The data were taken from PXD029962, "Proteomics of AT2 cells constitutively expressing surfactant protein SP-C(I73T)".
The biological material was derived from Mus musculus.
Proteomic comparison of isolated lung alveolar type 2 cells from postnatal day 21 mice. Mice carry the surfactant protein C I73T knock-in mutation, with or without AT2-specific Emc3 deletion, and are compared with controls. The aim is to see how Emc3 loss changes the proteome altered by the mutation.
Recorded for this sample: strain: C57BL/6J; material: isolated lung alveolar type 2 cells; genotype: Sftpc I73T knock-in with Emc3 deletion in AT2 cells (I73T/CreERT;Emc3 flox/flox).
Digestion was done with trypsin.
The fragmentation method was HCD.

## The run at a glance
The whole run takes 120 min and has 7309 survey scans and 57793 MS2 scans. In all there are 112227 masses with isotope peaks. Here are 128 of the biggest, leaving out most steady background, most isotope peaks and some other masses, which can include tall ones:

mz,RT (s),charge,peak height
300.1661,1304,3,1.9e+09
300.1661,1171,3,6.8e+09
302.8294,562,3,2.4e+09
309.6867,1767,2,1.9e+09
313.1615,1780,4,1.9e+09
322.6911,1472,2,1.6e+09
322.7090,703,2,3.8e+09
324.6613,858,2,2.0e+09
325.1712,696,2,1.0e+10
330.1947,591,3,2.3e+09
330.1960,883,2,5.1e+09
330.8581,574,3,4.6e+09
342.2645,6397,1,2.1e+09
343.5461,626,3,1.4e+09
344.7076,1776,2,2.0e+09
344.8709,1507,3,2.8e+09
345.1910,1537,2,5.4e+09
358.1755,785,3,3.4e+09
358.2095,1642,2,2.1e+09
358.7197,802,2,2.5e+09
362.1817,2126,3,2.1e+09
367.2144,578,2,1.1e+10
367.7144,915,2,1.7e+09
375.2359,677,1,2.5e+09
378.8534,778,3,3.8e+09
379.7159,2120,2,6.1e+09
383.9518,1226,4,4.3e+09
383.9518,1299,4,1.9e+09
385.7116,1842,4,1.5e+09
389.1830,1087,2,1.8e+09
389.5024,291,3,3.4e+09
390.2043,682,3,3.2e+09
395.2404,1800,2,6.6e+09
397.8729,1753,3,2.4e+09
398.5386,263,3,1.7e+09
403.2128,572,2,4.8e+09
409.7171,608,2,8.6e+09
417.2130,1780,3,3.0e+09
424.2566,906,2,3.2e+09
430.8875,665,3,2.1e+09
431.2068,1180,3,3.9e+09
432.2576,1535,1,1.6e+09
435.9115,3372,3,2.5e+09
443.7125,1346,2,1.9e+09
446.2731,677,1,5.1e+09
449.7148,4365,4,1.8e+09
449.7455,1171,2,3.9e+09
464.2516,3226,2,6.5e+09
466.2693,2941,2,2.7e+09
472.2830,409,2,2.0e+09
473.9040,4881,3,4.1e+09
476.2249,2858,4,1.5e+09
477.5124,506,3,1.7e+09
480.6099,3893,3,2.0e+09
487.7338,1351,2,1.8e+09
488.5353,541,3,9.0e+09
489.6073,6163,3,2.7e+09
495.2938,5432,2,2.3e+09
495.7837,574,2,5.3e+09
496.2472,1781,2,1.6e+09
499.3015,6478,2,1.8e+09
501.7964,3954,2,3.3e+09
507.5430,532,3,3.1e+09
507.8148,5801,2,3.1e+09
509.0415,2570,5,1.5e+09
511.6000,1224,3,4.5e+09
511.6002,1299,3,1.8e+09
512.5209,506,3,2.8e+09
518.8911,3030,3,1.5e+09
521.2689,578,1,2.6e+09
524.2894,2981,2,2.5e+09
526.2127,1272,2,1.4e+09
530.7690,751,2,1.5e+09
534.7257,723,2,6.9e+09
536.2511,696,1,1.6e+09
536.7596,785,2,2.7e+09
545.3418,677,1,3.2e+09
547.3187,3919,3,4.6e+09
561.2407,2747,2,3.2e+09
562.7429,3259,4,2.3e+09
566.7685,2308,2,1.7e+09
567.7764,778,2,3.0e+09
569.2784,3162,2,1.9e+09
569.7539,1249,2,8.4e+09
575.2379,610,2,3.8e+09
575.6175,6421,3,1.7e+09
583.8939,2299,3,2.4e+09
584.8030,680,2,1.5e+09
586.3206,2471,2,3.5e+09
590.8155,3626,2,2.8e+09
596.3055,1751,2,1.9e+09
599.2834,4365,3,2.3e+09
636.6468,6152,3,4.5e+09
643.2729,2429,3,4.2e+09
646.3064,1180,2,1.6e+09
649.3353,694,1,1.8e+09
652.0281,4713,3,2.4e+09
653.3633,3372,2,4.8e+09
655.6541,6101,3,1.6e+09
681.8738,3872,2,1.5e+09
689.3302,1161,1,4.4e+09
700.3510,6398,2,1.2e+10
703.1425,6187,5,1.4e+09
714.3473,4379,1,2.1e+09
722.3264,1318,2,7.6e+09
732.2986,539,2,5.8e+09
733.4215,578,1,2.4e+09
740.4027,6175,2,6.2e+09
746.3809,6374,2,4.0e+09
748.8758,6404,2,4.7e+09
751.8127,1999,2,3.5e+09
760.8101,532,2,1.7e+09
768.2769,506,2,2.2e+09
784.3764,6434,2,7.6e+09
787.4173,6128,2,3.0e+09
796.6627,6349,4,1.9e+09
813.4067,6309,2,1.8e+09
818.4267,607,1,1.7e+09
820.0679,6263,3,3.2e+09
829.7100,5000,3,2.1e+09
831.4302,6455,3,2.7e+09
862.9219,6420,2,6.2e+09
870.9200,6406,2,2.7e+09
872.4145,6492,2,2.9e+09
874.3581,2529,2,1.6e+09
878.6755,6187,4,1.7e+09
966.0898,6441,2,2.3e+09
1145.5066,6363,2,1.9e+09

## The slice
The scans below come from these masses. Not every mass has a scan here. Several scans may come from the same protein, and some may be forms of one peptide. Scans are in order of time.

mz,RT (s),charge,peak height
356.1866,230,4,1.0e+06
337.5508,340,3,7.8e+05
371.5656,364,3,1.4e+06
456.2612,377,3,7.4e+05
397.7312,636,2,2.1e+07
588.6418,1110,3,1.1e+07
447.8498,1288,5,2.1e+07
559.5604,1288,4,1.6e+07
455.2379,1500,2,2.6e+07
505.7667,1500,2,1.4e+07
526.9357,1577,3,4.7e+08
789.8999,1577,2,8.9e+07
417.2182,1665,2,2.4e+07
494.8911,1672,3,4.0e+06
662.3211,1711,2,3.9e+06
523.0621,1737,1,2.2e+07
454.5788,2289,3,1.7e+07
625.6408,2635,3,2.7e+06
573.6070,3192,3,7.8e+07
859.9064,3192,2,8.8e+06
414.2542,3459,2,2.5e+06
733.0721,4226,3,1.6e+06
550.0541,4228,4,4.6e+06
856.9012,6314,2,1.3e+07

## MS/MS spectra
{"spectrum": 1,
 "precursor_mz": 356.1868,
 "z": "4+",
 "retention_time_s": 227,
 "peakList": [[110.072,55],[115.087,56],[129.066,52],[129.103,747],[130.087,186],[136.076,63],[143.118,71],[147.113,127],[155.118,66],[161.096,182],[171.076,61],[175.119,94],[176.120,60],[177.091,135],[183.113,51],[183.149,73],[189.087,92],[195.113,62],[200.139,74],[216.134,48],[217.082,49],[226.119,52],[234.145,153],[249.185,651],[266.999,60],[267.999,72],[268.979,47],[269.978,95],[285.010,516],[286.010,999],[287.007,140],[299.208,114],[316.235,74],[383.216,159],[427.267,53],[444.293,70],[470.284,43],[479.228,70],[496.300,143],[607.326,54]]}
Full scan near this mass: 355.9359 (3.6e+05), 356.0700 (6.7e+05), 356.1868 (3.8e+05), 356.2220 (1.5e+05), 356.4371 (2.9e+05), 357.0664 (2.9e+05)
Ranking:
1. KAVQQSGDKNMSK isolated at M+1 - secure
From: UPF0729 protein C18orf32 homolog (Q91WE4)
Peak labels:
y1-H2O: 129.10
y1-NH3: 130.09
y1: 147.11
b2-NH3: 183.11
b2: 200.14
y2-H2O: 216.13
y2: 234.15
b3: 299.21
b4: 427.27
y4: 479.23
y5: 607.33

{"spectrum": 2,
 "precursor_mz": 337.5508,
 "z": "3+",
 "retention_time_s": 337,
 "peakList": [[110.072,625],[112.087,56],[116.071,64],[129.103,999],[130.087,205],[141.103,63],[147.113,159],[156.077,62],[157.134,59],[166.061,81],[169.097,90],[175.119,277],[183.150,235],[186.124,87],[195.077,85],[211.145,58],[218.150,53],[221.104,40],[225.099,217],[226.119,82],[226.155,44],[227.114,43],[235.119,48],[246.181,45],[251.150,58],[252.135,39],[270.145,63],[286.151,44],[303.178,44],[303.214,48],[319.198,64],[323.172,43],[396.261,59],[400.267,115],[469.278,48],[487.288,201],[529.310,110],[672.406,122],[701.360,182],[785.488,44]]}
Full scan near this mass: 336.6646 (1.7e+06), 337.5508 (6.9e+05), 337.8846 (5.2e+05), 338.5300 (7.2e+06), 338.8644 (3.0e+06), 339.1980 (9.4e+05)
Ranking:
1. KPIGKPATAK - secure
From: Dihydroxyacetone phosphate acyltransferase (Gnpat, P98192)
Peak labels:
y1-H2O: 129.10
y1-NH3: 130.09
y1: 147.11
y2: 218.15
b2: 226.16
y3: 319.20
b4: 396.26
y5-H2O: 469.28
y5: 487.29
y7: 672.41
y8: 785.49

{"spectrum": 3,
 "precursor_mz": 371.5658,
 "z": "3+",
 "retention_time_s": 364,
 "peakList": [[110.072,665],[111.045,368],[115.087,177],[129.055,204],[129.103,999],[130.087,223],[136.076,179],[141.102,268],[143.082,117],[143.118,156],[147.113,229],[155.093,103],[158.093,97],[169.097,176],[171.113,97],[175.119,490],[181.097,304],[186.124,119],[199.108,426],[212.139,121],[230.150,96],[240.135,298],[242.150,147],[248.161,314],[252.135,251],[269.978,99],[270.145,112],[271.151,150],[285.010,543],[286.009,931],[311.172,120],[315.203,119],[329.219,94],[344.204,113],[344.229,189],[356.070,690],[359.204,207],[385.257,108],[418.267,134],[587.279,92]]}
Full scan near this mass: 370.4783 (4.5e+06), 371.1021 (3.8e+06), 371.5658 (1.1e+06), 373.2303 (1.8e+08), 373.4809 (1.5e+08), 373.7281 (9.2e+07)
Ranking:
1. AK[Carbamidomethyl]KPAAAAVTK - outside chance
2. AKK[Carbamidomethyl]PAAAAVTK - outside chance
From: Histone H1.2 (H1-2, P15864), if the peptide is right
Peak labels (best match):
y1-H2O: 129.10
y1-NH3: 130.09
y1: 147.11
y2-H2O: 230.15
b2-NH3: 240.14
y2: 248.16
y3-H2O: 329.22
b3: 385.26
y4: 418.27

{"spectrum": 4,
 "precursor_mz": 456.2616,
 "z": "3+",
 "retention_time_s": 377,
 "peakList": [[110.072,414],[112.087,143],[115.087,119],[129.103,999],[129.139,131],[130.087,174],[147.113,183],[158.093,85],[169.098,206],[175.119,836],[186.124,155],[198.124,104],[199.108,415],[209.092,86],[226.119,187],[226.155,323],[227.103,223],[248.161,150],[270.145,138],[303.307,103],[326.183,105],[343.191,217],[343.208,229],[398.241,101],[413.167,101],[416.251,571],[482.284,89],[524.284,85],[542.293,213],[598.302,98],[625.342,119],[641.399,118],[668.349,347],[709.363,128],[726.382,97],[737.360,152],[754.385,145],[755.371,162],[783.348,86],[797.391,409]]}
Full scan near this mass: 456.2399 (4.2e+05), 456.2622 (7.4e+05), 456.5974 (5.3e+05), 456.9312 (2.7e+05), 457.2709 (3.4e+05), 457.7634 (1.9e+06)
Ranking:
1. KPQTSPSPKPATK - secure
From: Adenylyl cyclase-associated protein 1 (Cap1, P40124)
Peak labels:
y1-H2O: 129.10
y1-NH3: 130.09
y1: 147.11
b3-NH3²⁺: 169.10
b2: 226.16
y2: 248.16
internal-PAT: 270.15
y4-H2O: 398.24
y4: 416.25
b5-H2O: 524.28
b5: 542.29
y6: 641.40
b7: 726.38

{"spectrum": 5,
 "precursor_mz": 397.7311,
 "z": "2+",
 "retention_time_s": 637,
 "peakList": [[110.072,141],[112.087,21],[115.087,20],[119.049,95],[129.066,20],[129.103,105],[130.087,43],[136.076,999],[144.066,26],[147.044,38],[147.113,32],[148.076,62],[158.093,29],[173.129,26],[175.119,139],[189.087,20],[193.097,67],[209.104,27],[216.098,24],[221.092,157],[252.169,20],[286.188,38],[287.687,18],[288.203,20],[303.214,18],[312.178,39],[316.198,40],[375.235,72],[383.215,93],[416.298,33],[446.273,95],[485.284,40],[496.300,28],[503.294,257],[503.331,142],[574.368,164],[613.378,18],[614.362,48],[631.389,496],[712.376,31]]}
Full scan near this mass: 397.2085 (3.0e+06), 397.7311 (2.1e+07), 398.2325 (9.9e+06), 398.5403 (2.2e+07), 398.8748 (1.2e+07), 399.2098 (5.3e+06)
Ranking:
1. YGASLRK - secure
From: Large ribosomal subunit protein eL43 (Rpl37a, P61514)
Peak labels:
Imm-R-NH3: 112.09
internal-GA: 129.07
y1-H2O: 129.10
y1-NH3: 130.09
Imm-Y: 136.08
y1: 147.11
a2: 193.10
internal-GAS: 216.10
b2: 221.09
y4²⁺: 252.17
y2-NH3: 286.19
y5²⁺: 287.69
y2: 303.21
y6²⁺: 316.20
y3: 416.30
y4: 503.33
y5: 574.37
y6-H2O: 613.38
y6-NH3: 614.36
y6: 631.39

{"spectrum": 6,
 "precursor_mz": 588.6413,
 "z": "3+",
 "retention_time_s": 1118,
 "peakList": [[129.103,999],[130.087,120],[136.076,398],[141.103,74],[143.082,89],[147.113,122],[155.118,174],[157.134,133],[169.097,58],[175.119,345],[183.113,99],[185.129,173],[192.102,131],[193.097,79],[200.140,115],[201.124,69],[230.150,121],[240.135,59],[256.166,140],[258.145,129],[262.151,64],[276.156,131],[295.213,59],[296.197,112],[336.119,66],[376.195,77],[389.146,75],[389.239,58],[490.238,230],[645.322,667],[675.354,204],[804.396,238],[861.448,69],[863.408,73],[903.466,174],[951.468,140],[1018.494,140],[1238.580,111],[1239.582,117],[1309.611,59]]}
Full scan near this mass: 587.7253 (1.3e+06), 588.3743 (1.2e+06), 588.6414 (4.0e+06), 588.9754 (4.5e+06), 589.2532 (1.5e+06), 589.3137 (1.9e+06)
Ranking:
1. KALAAAGYDVEK[Carbamidomethyl]NNSR - favoured
From: Histone H1.2 (H1-2, P15864) (or a close relative), if the peptide is right
Peak labels:
Imm-Y: 136.08
y1: 175.12
b2-NH3: 183.11
b2: 200.14
internal-ALA: 256.17
y2: 262.15
b3-H2O: 295.21
b3-NH3: 296.20
internal-GYD: 336.12
y3: 376.20
y4: 490.24
y5: 675.35
y6: 804.40
b9: 861.45
y7: 903.47
y8: 1018.49
y10: 1238.58
y10 iso1: 1239.58
y11: 1309.61

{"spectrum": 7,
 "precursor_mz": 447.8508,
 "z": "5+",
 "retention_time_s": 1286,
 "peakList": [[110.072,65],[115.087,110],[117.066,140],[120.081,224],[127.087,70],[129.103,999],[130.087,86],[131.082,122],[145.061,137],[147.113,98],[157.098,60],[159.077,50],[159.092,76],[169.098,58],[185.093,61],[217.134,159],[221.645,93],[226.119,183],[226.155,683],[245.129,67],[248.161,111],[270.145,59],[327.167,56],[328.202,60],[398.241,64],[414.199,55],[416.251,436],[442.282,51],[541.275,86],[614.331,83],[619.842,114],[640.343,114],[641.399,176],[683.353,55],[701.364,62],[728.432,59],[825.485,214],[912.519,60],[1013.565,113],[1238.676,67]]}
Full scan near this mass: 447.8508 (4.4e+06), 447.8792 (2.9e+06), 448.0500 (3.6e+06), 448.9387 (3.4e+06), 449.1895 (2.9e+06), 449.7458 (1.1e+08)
Compared with scan 4, this peptide measures about 868.45 Da heavier. Recurring here: scan 4's y1, y2, y4 and y6.
Ranking:
1. SGPKPFSAPKPQTSPSPKPATK - secure
From: Adenylyl cyclase-associated protein 1 (Cap1, P40124)
Peak labels:
a2: 117.07
Imm-F: 120.08
y1-H2O: 129.10
y1-NH3: 130.09
internal-SA-CO: 131.08
b2: 145.06
y1: 147.11
internal-SP-CO: 157.10
internal-SA: 159.08
internal-AP: 169.10
internal-SP: 185.09
internal-PF-CO: 217.13
internal-PQ: 226.12
internal-PK: 226.16
internal-PF: 245.13
y2: 248.16
internal-PAT: 270.15
internal-PQT: 327.17
y4-H2O: 398.24
internal-PQTS: 414.20
y4: 416.25
b6: 614.33
y12²⁺: 619.84
y6: 641.40
b7-H2O: 683.35
b7: 701.36
y7: 728.43
y8: 825.49
y9: 912.52
y10: 1013.57
y12: 1238.68

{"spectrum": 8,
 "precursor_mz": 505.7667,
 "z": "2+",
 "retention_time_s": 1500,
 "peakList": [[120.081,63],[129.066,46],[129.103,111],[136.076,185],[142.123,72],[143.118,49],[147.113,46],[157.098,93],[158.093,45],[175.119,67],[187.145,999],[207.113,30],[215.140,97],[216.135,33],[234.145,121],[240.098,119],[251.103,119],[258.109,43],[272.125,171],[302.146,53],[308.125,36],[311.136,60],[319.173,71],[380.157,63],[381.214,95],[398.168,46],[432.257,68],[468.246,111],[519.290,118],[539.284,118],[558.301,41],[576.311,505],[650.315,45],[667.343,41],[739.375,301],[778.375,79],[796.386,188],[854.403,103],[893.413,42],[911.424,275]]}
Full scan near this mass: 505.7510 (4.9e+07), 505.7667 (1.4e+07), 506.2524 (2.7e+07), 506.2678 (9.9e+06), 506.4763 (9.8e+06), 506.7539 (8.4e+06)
Ranking:
1. TIEQASFSK - probable
From: Methyltransferase like 7A1 (Tmt1a, Q8C6B0)
Peak labels:
Imm-F: 120.08
y1-H2O: 129.10
y1: 147.11
a2: 187.15
b2: 215.14
y2-H2O: 216.14
y2: 234.15
internal-EQ-H2O: 240.10
internal-EQ: 258.11
y3: 381.21
y4: 468.25
y5: 539.28
y6-NH3: 650.32
y6: 667.34
y7-H2O: 778.38
y7: 796.39
Probable co-eluting peptide: VGDYGSLSGR [z=2] - b2 157.10, y1 175.12, b3 272.13, y3 319.17, y4 432.26, y5 519.29, y6 576.31, y7 739.38, y8 854.40, y9 911.42

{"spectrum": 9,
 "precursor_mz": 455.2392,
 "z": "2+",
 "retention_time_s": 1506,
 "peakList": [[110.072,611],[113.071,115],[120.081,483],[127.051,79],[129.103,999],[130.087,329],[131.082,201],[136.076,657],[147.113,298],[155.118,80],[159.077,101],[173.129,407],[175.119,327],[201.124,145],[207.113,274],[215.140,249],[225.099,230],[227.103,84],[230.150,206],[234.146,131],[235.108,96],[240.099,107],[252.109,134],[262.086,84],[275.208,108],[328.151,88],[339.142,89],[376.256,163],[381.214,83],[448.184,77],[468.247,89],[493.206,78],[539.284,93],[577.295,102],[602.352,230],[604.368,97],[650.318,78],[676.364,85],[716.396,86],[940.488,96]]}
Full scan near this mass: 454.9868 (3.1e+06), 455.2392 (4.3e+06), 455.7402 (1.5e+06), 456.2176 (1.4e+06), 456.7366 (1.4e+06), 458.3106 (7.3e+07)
Against scan 8, this peptide measures about 101.06 Da lighter. The peaks in common include that scan's y1, y2, y3, y4 and y5.
Ranking:
1. IEQASFSK - secure
From: Methyltransferase like 7A1 (Tmt1a, Q8C6B0)
Peak labels:
Imm-F: 120.08
y1-H2O: 129.10
y1-NH3: 130.09
y1: 147.11
a2: 215.14
y2: 234.15
y3: 381.21
y4: 468.25
y5: 539.28
y6-NH3: 650.32

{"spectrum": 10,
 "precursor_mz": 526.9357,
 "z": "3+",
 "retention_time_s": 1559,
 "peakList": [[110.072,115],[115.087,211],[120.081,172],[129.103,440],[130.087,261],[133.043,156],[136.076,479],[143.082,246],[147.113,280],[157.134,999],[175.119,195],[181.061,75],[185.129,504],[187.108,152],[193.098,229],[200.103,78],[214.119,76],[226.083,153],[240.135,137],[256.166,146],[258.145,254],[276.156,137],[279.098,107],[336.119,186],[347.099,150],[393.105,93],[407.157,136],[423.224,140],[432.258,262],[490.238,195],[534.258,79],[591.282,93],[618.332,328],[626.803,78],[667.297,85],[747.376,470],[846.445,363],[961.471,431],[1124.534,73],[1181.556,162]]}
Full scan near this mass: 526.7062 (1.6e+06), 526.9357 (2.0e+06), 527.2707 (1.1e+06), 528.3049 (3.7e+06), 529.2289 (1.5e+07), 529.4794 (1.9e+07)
Ranking:
1. ALAAAGYDVEKNNSR - secure
From: Histone H1.2 (H1-2, P15864) (or a close relative)
Peak labels:
internal-AA-CO: 115.09
Imm-Y: 136.08
internal-AA: 143.08
a2: 157.13
y1: 175.12
b2: 185.13
internal-AAG: 200.10
internal-AAA: 214.12
internal-EK-H2O: 240.14
b3: 256.17
internal-EK: 258.15
internal-YD: 279.10
internal-GYD: 336.12
internal-AGYD: 407.16
y4: 490.24
y10²⁺: 591.28
b7: 618.33
y11²⁺: 626.80
y6: 747.38
y7: 846.45
b10: 961.47
y9: 1124.53
y10: 1181.56

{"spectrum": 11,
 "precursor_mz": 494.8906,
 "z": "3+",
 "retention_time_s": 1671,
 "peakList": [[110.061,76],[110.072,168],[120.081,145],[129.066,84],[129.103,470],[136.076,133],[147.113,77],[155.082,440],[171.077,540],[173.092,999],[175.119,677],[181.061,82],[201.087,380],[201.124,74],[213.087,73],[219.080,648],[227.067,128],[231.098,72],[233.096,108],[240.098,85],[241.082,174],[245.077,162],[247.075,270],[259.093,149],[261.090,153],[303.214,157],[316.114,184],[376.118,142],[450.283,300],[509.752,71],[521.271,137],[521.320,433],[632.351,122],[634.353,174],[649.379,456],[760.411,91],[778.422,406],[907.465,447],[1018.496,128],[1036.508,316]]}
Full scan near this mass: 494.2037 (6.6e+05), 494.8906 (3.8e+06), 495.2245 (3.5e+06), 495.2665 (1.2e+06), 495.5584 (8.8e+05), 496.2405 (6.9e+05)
Ranking:
1. AEDMEEEQAFKR - secure
From: Heterogeneous nuclear ribonucleoprotein K (Hnrnpk, P61979)
Peak labels:
Imm-F: 120.08
a2: 173.09
y1: 175.12
b2: 201.09
internal-DM-CO: 219.08
internal-ED-H2O: 227.07
internal-EE-CO: 231.10
internal-ME-CO: 233.10
internal-EE-H2O: 241.08
internal-ED: 245.08
internal-DM: 247.08
internal-EE: 259.09
internal-ME: 261.09
y2: 303.21
b3: 316.11
internal-EDM: 376.12
y3: 450.28
y8-H2O²⁺: 509.75
y4: 521.32
y5-NH3: 632.35
y5: 649.38
y6-H2O: 760.41
y6: 778.42
y7: 907.47
y8-H2O: 1018.50
y8: 1036.51

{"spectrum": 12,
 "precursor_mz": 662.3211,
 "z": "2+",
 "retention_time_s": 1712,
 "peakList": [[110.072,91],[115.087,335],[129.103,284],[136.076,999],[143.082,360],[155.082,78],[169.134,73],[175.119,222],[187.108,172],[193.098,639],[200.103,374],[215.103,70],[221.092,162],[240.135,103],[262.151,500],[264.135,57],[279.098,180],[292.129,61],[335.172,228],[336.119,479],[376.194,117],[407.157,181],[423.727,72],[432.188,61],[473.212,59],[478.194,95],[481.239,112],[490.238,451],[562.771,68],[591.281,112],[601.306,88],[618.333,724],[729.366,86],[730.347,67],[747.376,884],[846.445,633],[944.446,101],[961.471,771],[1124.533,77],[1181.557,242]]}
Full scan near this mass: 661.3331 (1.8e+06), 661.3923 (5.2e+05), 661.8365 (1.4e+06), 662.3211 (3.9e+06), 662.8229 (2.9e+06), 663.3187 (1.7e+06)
Compared with scan 10, the neutral mass is about 255.16 Da lighter. Shared peaks include that scan's y1, y4, y6, y7, y9, y10 and y10²⁺.
Ranking:
1. AAGYDVEKNNSR - secure
From: Histone H1.2 (H1-2, P15864) (or a close relative)
Peak labels:
a2: 115.09
Imm-Y: 136.08
b2: 143.08
y1: 175.12
internal-DV-CO: 187.11
internal-GY-CO: 193.10
b3: 200.10
internal-DV: 215.10
internal-GY: 221.09
y2: 262.15
internal-YD: 279.10
internal-AGY: 292.13
internal-GYD: 336.12
y3: 376.19
internal-AGYD: 407.16
y7²⁺: 423.73
y4-NH3: 473.21
b5: 478.19
y8²⁺: 481.24
y4: 490.24
y9²⁺: 562.77
y10²⁺: 591.28
y5-NH3: 601.31
y5: 618.33
y6-H2O: 729.37
y6-NH3: 730.35
y6: 747.38
y7: 846.45
y8-NH3: 944.45
y8: 961.47
y9: 1124.53
y10: 1181.56

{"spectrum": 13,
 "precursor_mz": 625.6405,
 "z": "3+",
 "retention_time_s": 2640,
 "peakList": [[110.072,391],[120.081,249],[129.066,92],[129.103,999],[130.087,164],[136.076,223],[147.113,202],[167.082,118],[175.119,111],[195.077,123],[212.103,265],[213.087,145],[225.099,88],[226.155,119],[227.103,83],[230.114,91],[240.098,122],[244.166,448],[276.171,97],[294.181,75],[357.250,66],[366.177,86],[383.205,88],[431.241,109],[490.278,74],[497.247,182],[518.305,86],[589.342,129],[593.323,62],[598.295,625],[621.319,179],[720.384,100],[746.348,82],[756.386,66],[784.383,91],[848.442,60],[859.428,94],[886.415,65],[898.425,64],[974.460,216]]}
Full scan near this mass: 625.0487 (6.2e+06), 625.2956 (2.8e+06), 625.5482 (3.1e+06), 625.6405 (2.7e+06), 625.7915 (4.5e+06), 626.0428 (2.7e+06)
Ranking:
1. RFSVMYNEQMASQKR - secure
From: Methyltransferase like 7A1 (Tmt1a, Q8C6B0)
Peak labels:
Imm-F: 120.08
Imm-Y: 136.08
y1: 175.12
b4: 490.28
y4: 518.31
y5: 589.34
a5: 593.32
b5: 621.32
y6: 720.38
a6: 756.39
b6: 784.38
y7: 848.44
b7: 898.43

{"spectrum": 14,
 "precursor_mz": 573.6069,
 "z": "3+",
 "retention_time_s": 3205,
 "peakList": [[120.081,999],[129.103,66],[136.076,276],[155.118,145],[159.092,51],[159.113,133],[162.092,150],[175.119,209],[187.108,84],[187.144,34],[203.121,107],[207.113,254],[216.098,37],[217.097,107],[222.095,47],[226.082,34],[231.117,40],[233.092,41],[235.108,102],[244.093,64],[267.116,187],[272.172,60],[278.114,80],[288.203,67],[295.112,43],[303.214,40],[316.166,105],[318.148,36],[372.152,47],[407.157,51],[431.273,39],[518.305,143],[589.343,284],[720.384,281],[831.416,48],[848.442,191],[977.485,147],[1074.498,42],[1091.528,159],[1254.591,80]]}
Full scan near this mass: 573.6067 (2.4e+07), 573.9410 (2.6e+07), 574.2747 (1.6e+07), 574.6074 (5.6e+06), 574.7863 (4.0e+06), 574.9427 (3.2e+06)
Compared with scan 13, the neutral mass is about 156.10 Da lighter. Shared peaks include scan 13's y1, y4, y5, y6 and y7.
Ranking:
1. FSVMYNEQMASQKR - secure
From: Methyltransferase like 7A1 (Tmt1a, Q8C6B0)
Peak labels:
Imm-F: 120.08
Imm-Y: 136.08
internal-SV-CO: 159.11
y1: 175.12
internal-SV: 187.11
internal-VM-CO: 203.12
a2: 207.11
internal-SQ: 216.10
b2-H2O: 217.10
internal-NE-H2O: 226.08
internal-VM: 231.12
b2: 235.11
internal-NE: 244.09
internal-MY-CO: 267.12
internal-YN: 278.11
internal-MY: 295.11
y2: 303.21
b3-H2O: 316.17
internal-SVM: 318.15
internal-NEQ: 372.15
internal-YNE: 407.16
y3: 431.27
y4: 518.31
y5: 589.34
y6: 720.38
y7-NH3: 831.42
y7: 848.44
y8: 977.49
y9-NH3: 1074.50
y9: 1091.53
y10: 1254.59

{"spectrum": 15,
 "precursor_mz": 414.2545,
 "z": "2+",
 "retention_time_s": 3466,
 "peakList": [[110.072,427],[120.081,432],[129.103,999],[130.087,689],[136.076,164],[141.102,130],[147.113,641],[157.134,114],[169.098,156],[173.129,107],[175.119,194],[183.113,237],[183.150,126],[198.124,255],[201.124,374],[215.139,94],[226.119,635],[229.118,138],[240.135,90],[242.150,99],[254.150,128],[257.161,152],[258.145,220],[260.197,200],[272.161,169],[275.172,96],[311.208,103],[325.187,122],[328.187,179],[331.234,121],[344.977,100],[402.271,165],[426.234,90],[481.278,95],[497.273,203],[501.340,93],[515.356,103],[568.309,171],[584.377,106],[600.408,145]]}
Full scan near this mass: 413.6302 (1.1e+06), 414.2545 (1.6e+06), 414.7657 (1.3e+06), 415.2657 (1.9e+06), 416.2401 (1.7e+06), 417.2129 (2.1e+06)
Ranking:
1. SGVS[Dehydrated]LAALK - uncertain
2. S[Dehydrated]GVSLAALK - uncertain
From: Histone H1.2 (H1-2, P15864) (or a close relative)
Peak labels (best match):
y1-H2O: 129.10
y1-NH3: 130.09
y1: 147.11
b3-H2O: 226.12
internal-S[Dehydrated]LA: 254.15
y2: 260.20
internal-S[Dehydrated]LAA: 325.19
y3: 331.23
y4: 402.27
b5: 426.23
b6: 497.27
y5: 515.36
b7: 568.31
y6: 584.38

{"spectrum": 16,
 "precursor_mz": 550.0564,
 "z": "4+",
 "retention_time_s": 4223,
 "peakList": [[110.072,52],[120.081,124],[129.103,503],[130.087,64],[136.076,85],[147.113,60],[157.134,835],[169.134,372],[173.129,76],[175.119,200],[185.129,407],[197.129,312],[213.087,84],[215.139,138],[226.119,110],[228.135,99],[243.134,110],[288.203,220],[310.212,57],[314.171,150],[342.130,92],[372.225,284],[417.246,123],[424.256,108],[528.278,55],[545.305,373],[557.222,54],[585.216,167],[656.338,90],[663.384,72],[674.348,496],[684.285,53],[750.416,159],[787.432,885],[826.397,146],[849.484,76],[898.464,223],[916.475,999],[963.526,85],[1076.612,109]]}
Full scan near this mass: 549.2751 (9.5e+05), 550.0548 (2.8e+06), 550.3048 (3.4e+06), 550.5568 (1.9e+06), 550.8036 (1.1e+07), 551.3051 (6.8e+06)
Ranking:
1. LKPDEGGEVPVLNVSYKPQK - probable
From: ATP-binding cassette sub-family E member 1 (Abce1, P61222)
Peak labels:
y1-H2O: 129.10
y1-NH3: 130.09
Imm-Y: 136.08
y1: 147.11
y3: 372.23
y5: 663.38
y6: 750.42
b8: 826.40
y7: 849.48
y8: 963.53
y9: 1076.61

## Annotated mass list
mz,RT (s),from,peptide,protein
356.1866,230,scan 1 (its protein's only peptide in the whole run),KAVQQSGDKNMSK isolated at M+1,UPF0729 protein C18orf32 homolog (Q91WE4) (rests on one peptide)
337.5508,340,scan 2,KPIGKPATAK,Gnpat
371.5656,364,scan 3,AK[Carbamidomethyl]KPAAAAVTK (only a guess),"H1-2, if the peptide is right"
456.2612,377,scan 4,KPQTSPSPKPATK,Cap1
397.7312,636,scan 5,YGASLRK,Rpl37a
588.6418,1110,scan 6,KALAAAGYDVEK[Carbamidomethyl]NNSR (uncertain),"H1-2 (or a close relative), if the peptide is right"
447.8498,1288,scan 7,SGPKPFSAPKPQTSPSPKPATK,Cap1
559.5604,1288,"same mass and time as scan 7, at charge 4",SGPKPFSAPKPQTSPSPKPATK,Cap1
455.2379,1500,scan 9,IEQASFSK,Tmt1a
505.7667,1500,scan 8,TIEQASFSK,Tmt1a
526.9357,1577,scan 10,ALAAAGYDVEKNNSR,H1-2 (or a close relative)
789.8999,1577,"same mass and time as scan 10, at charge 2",ALAAAGYDVEKNNSR,H1-2 (or a close relative)
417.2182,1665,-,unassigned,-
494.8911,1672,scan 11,AEDMEEEQAFKR,Hnrnpk
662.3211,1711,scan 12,AAGYDVEKNNSR,H1-2 (or a close relative)
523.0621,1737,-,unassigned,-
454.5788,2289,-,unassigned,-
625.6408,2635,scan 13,RFSVMYNEQMASQKR,Tmt1a
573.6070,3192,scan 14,FSVMYNEQMASQKR,Tmt1a
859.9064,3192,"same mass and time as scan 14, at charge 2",FSVMYNEQMASQKR,Tmt1a
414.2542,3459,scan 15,SGVS[Dehydrated]LAALK (site uncertain),H1-2 (or a close relative)
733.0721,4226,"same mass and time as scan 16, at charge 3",LKPDEGGEVPVLNVSYKPQK,Abce1
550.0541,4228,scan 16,LKPDEGGEVPVLNVSYKPQK,Abce1
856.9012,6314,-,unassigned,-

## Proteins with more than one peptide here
- Scans 4 and 7: 2 peptides of Adenylyl cyclase-associated protein 1 (Cap1, P40124). These scans cover residues 294-315 of its 474 residues.
- Scans 8, 9, 13 and 14: 4 peptides of Methyltransferase like 7A1 (Tmt1a, Q8C6B0). These scans cover residues 42-56 and 211-219 of its 244 residues.
- Scans 10, 12 and 15: 3 peptides of Histone H1.2 (H1-2, P15864). These scans cover residues 55-63 and 65-79 of its 212 residues. Each could also come from a close relative. Scans 3 and 6 may belong here too.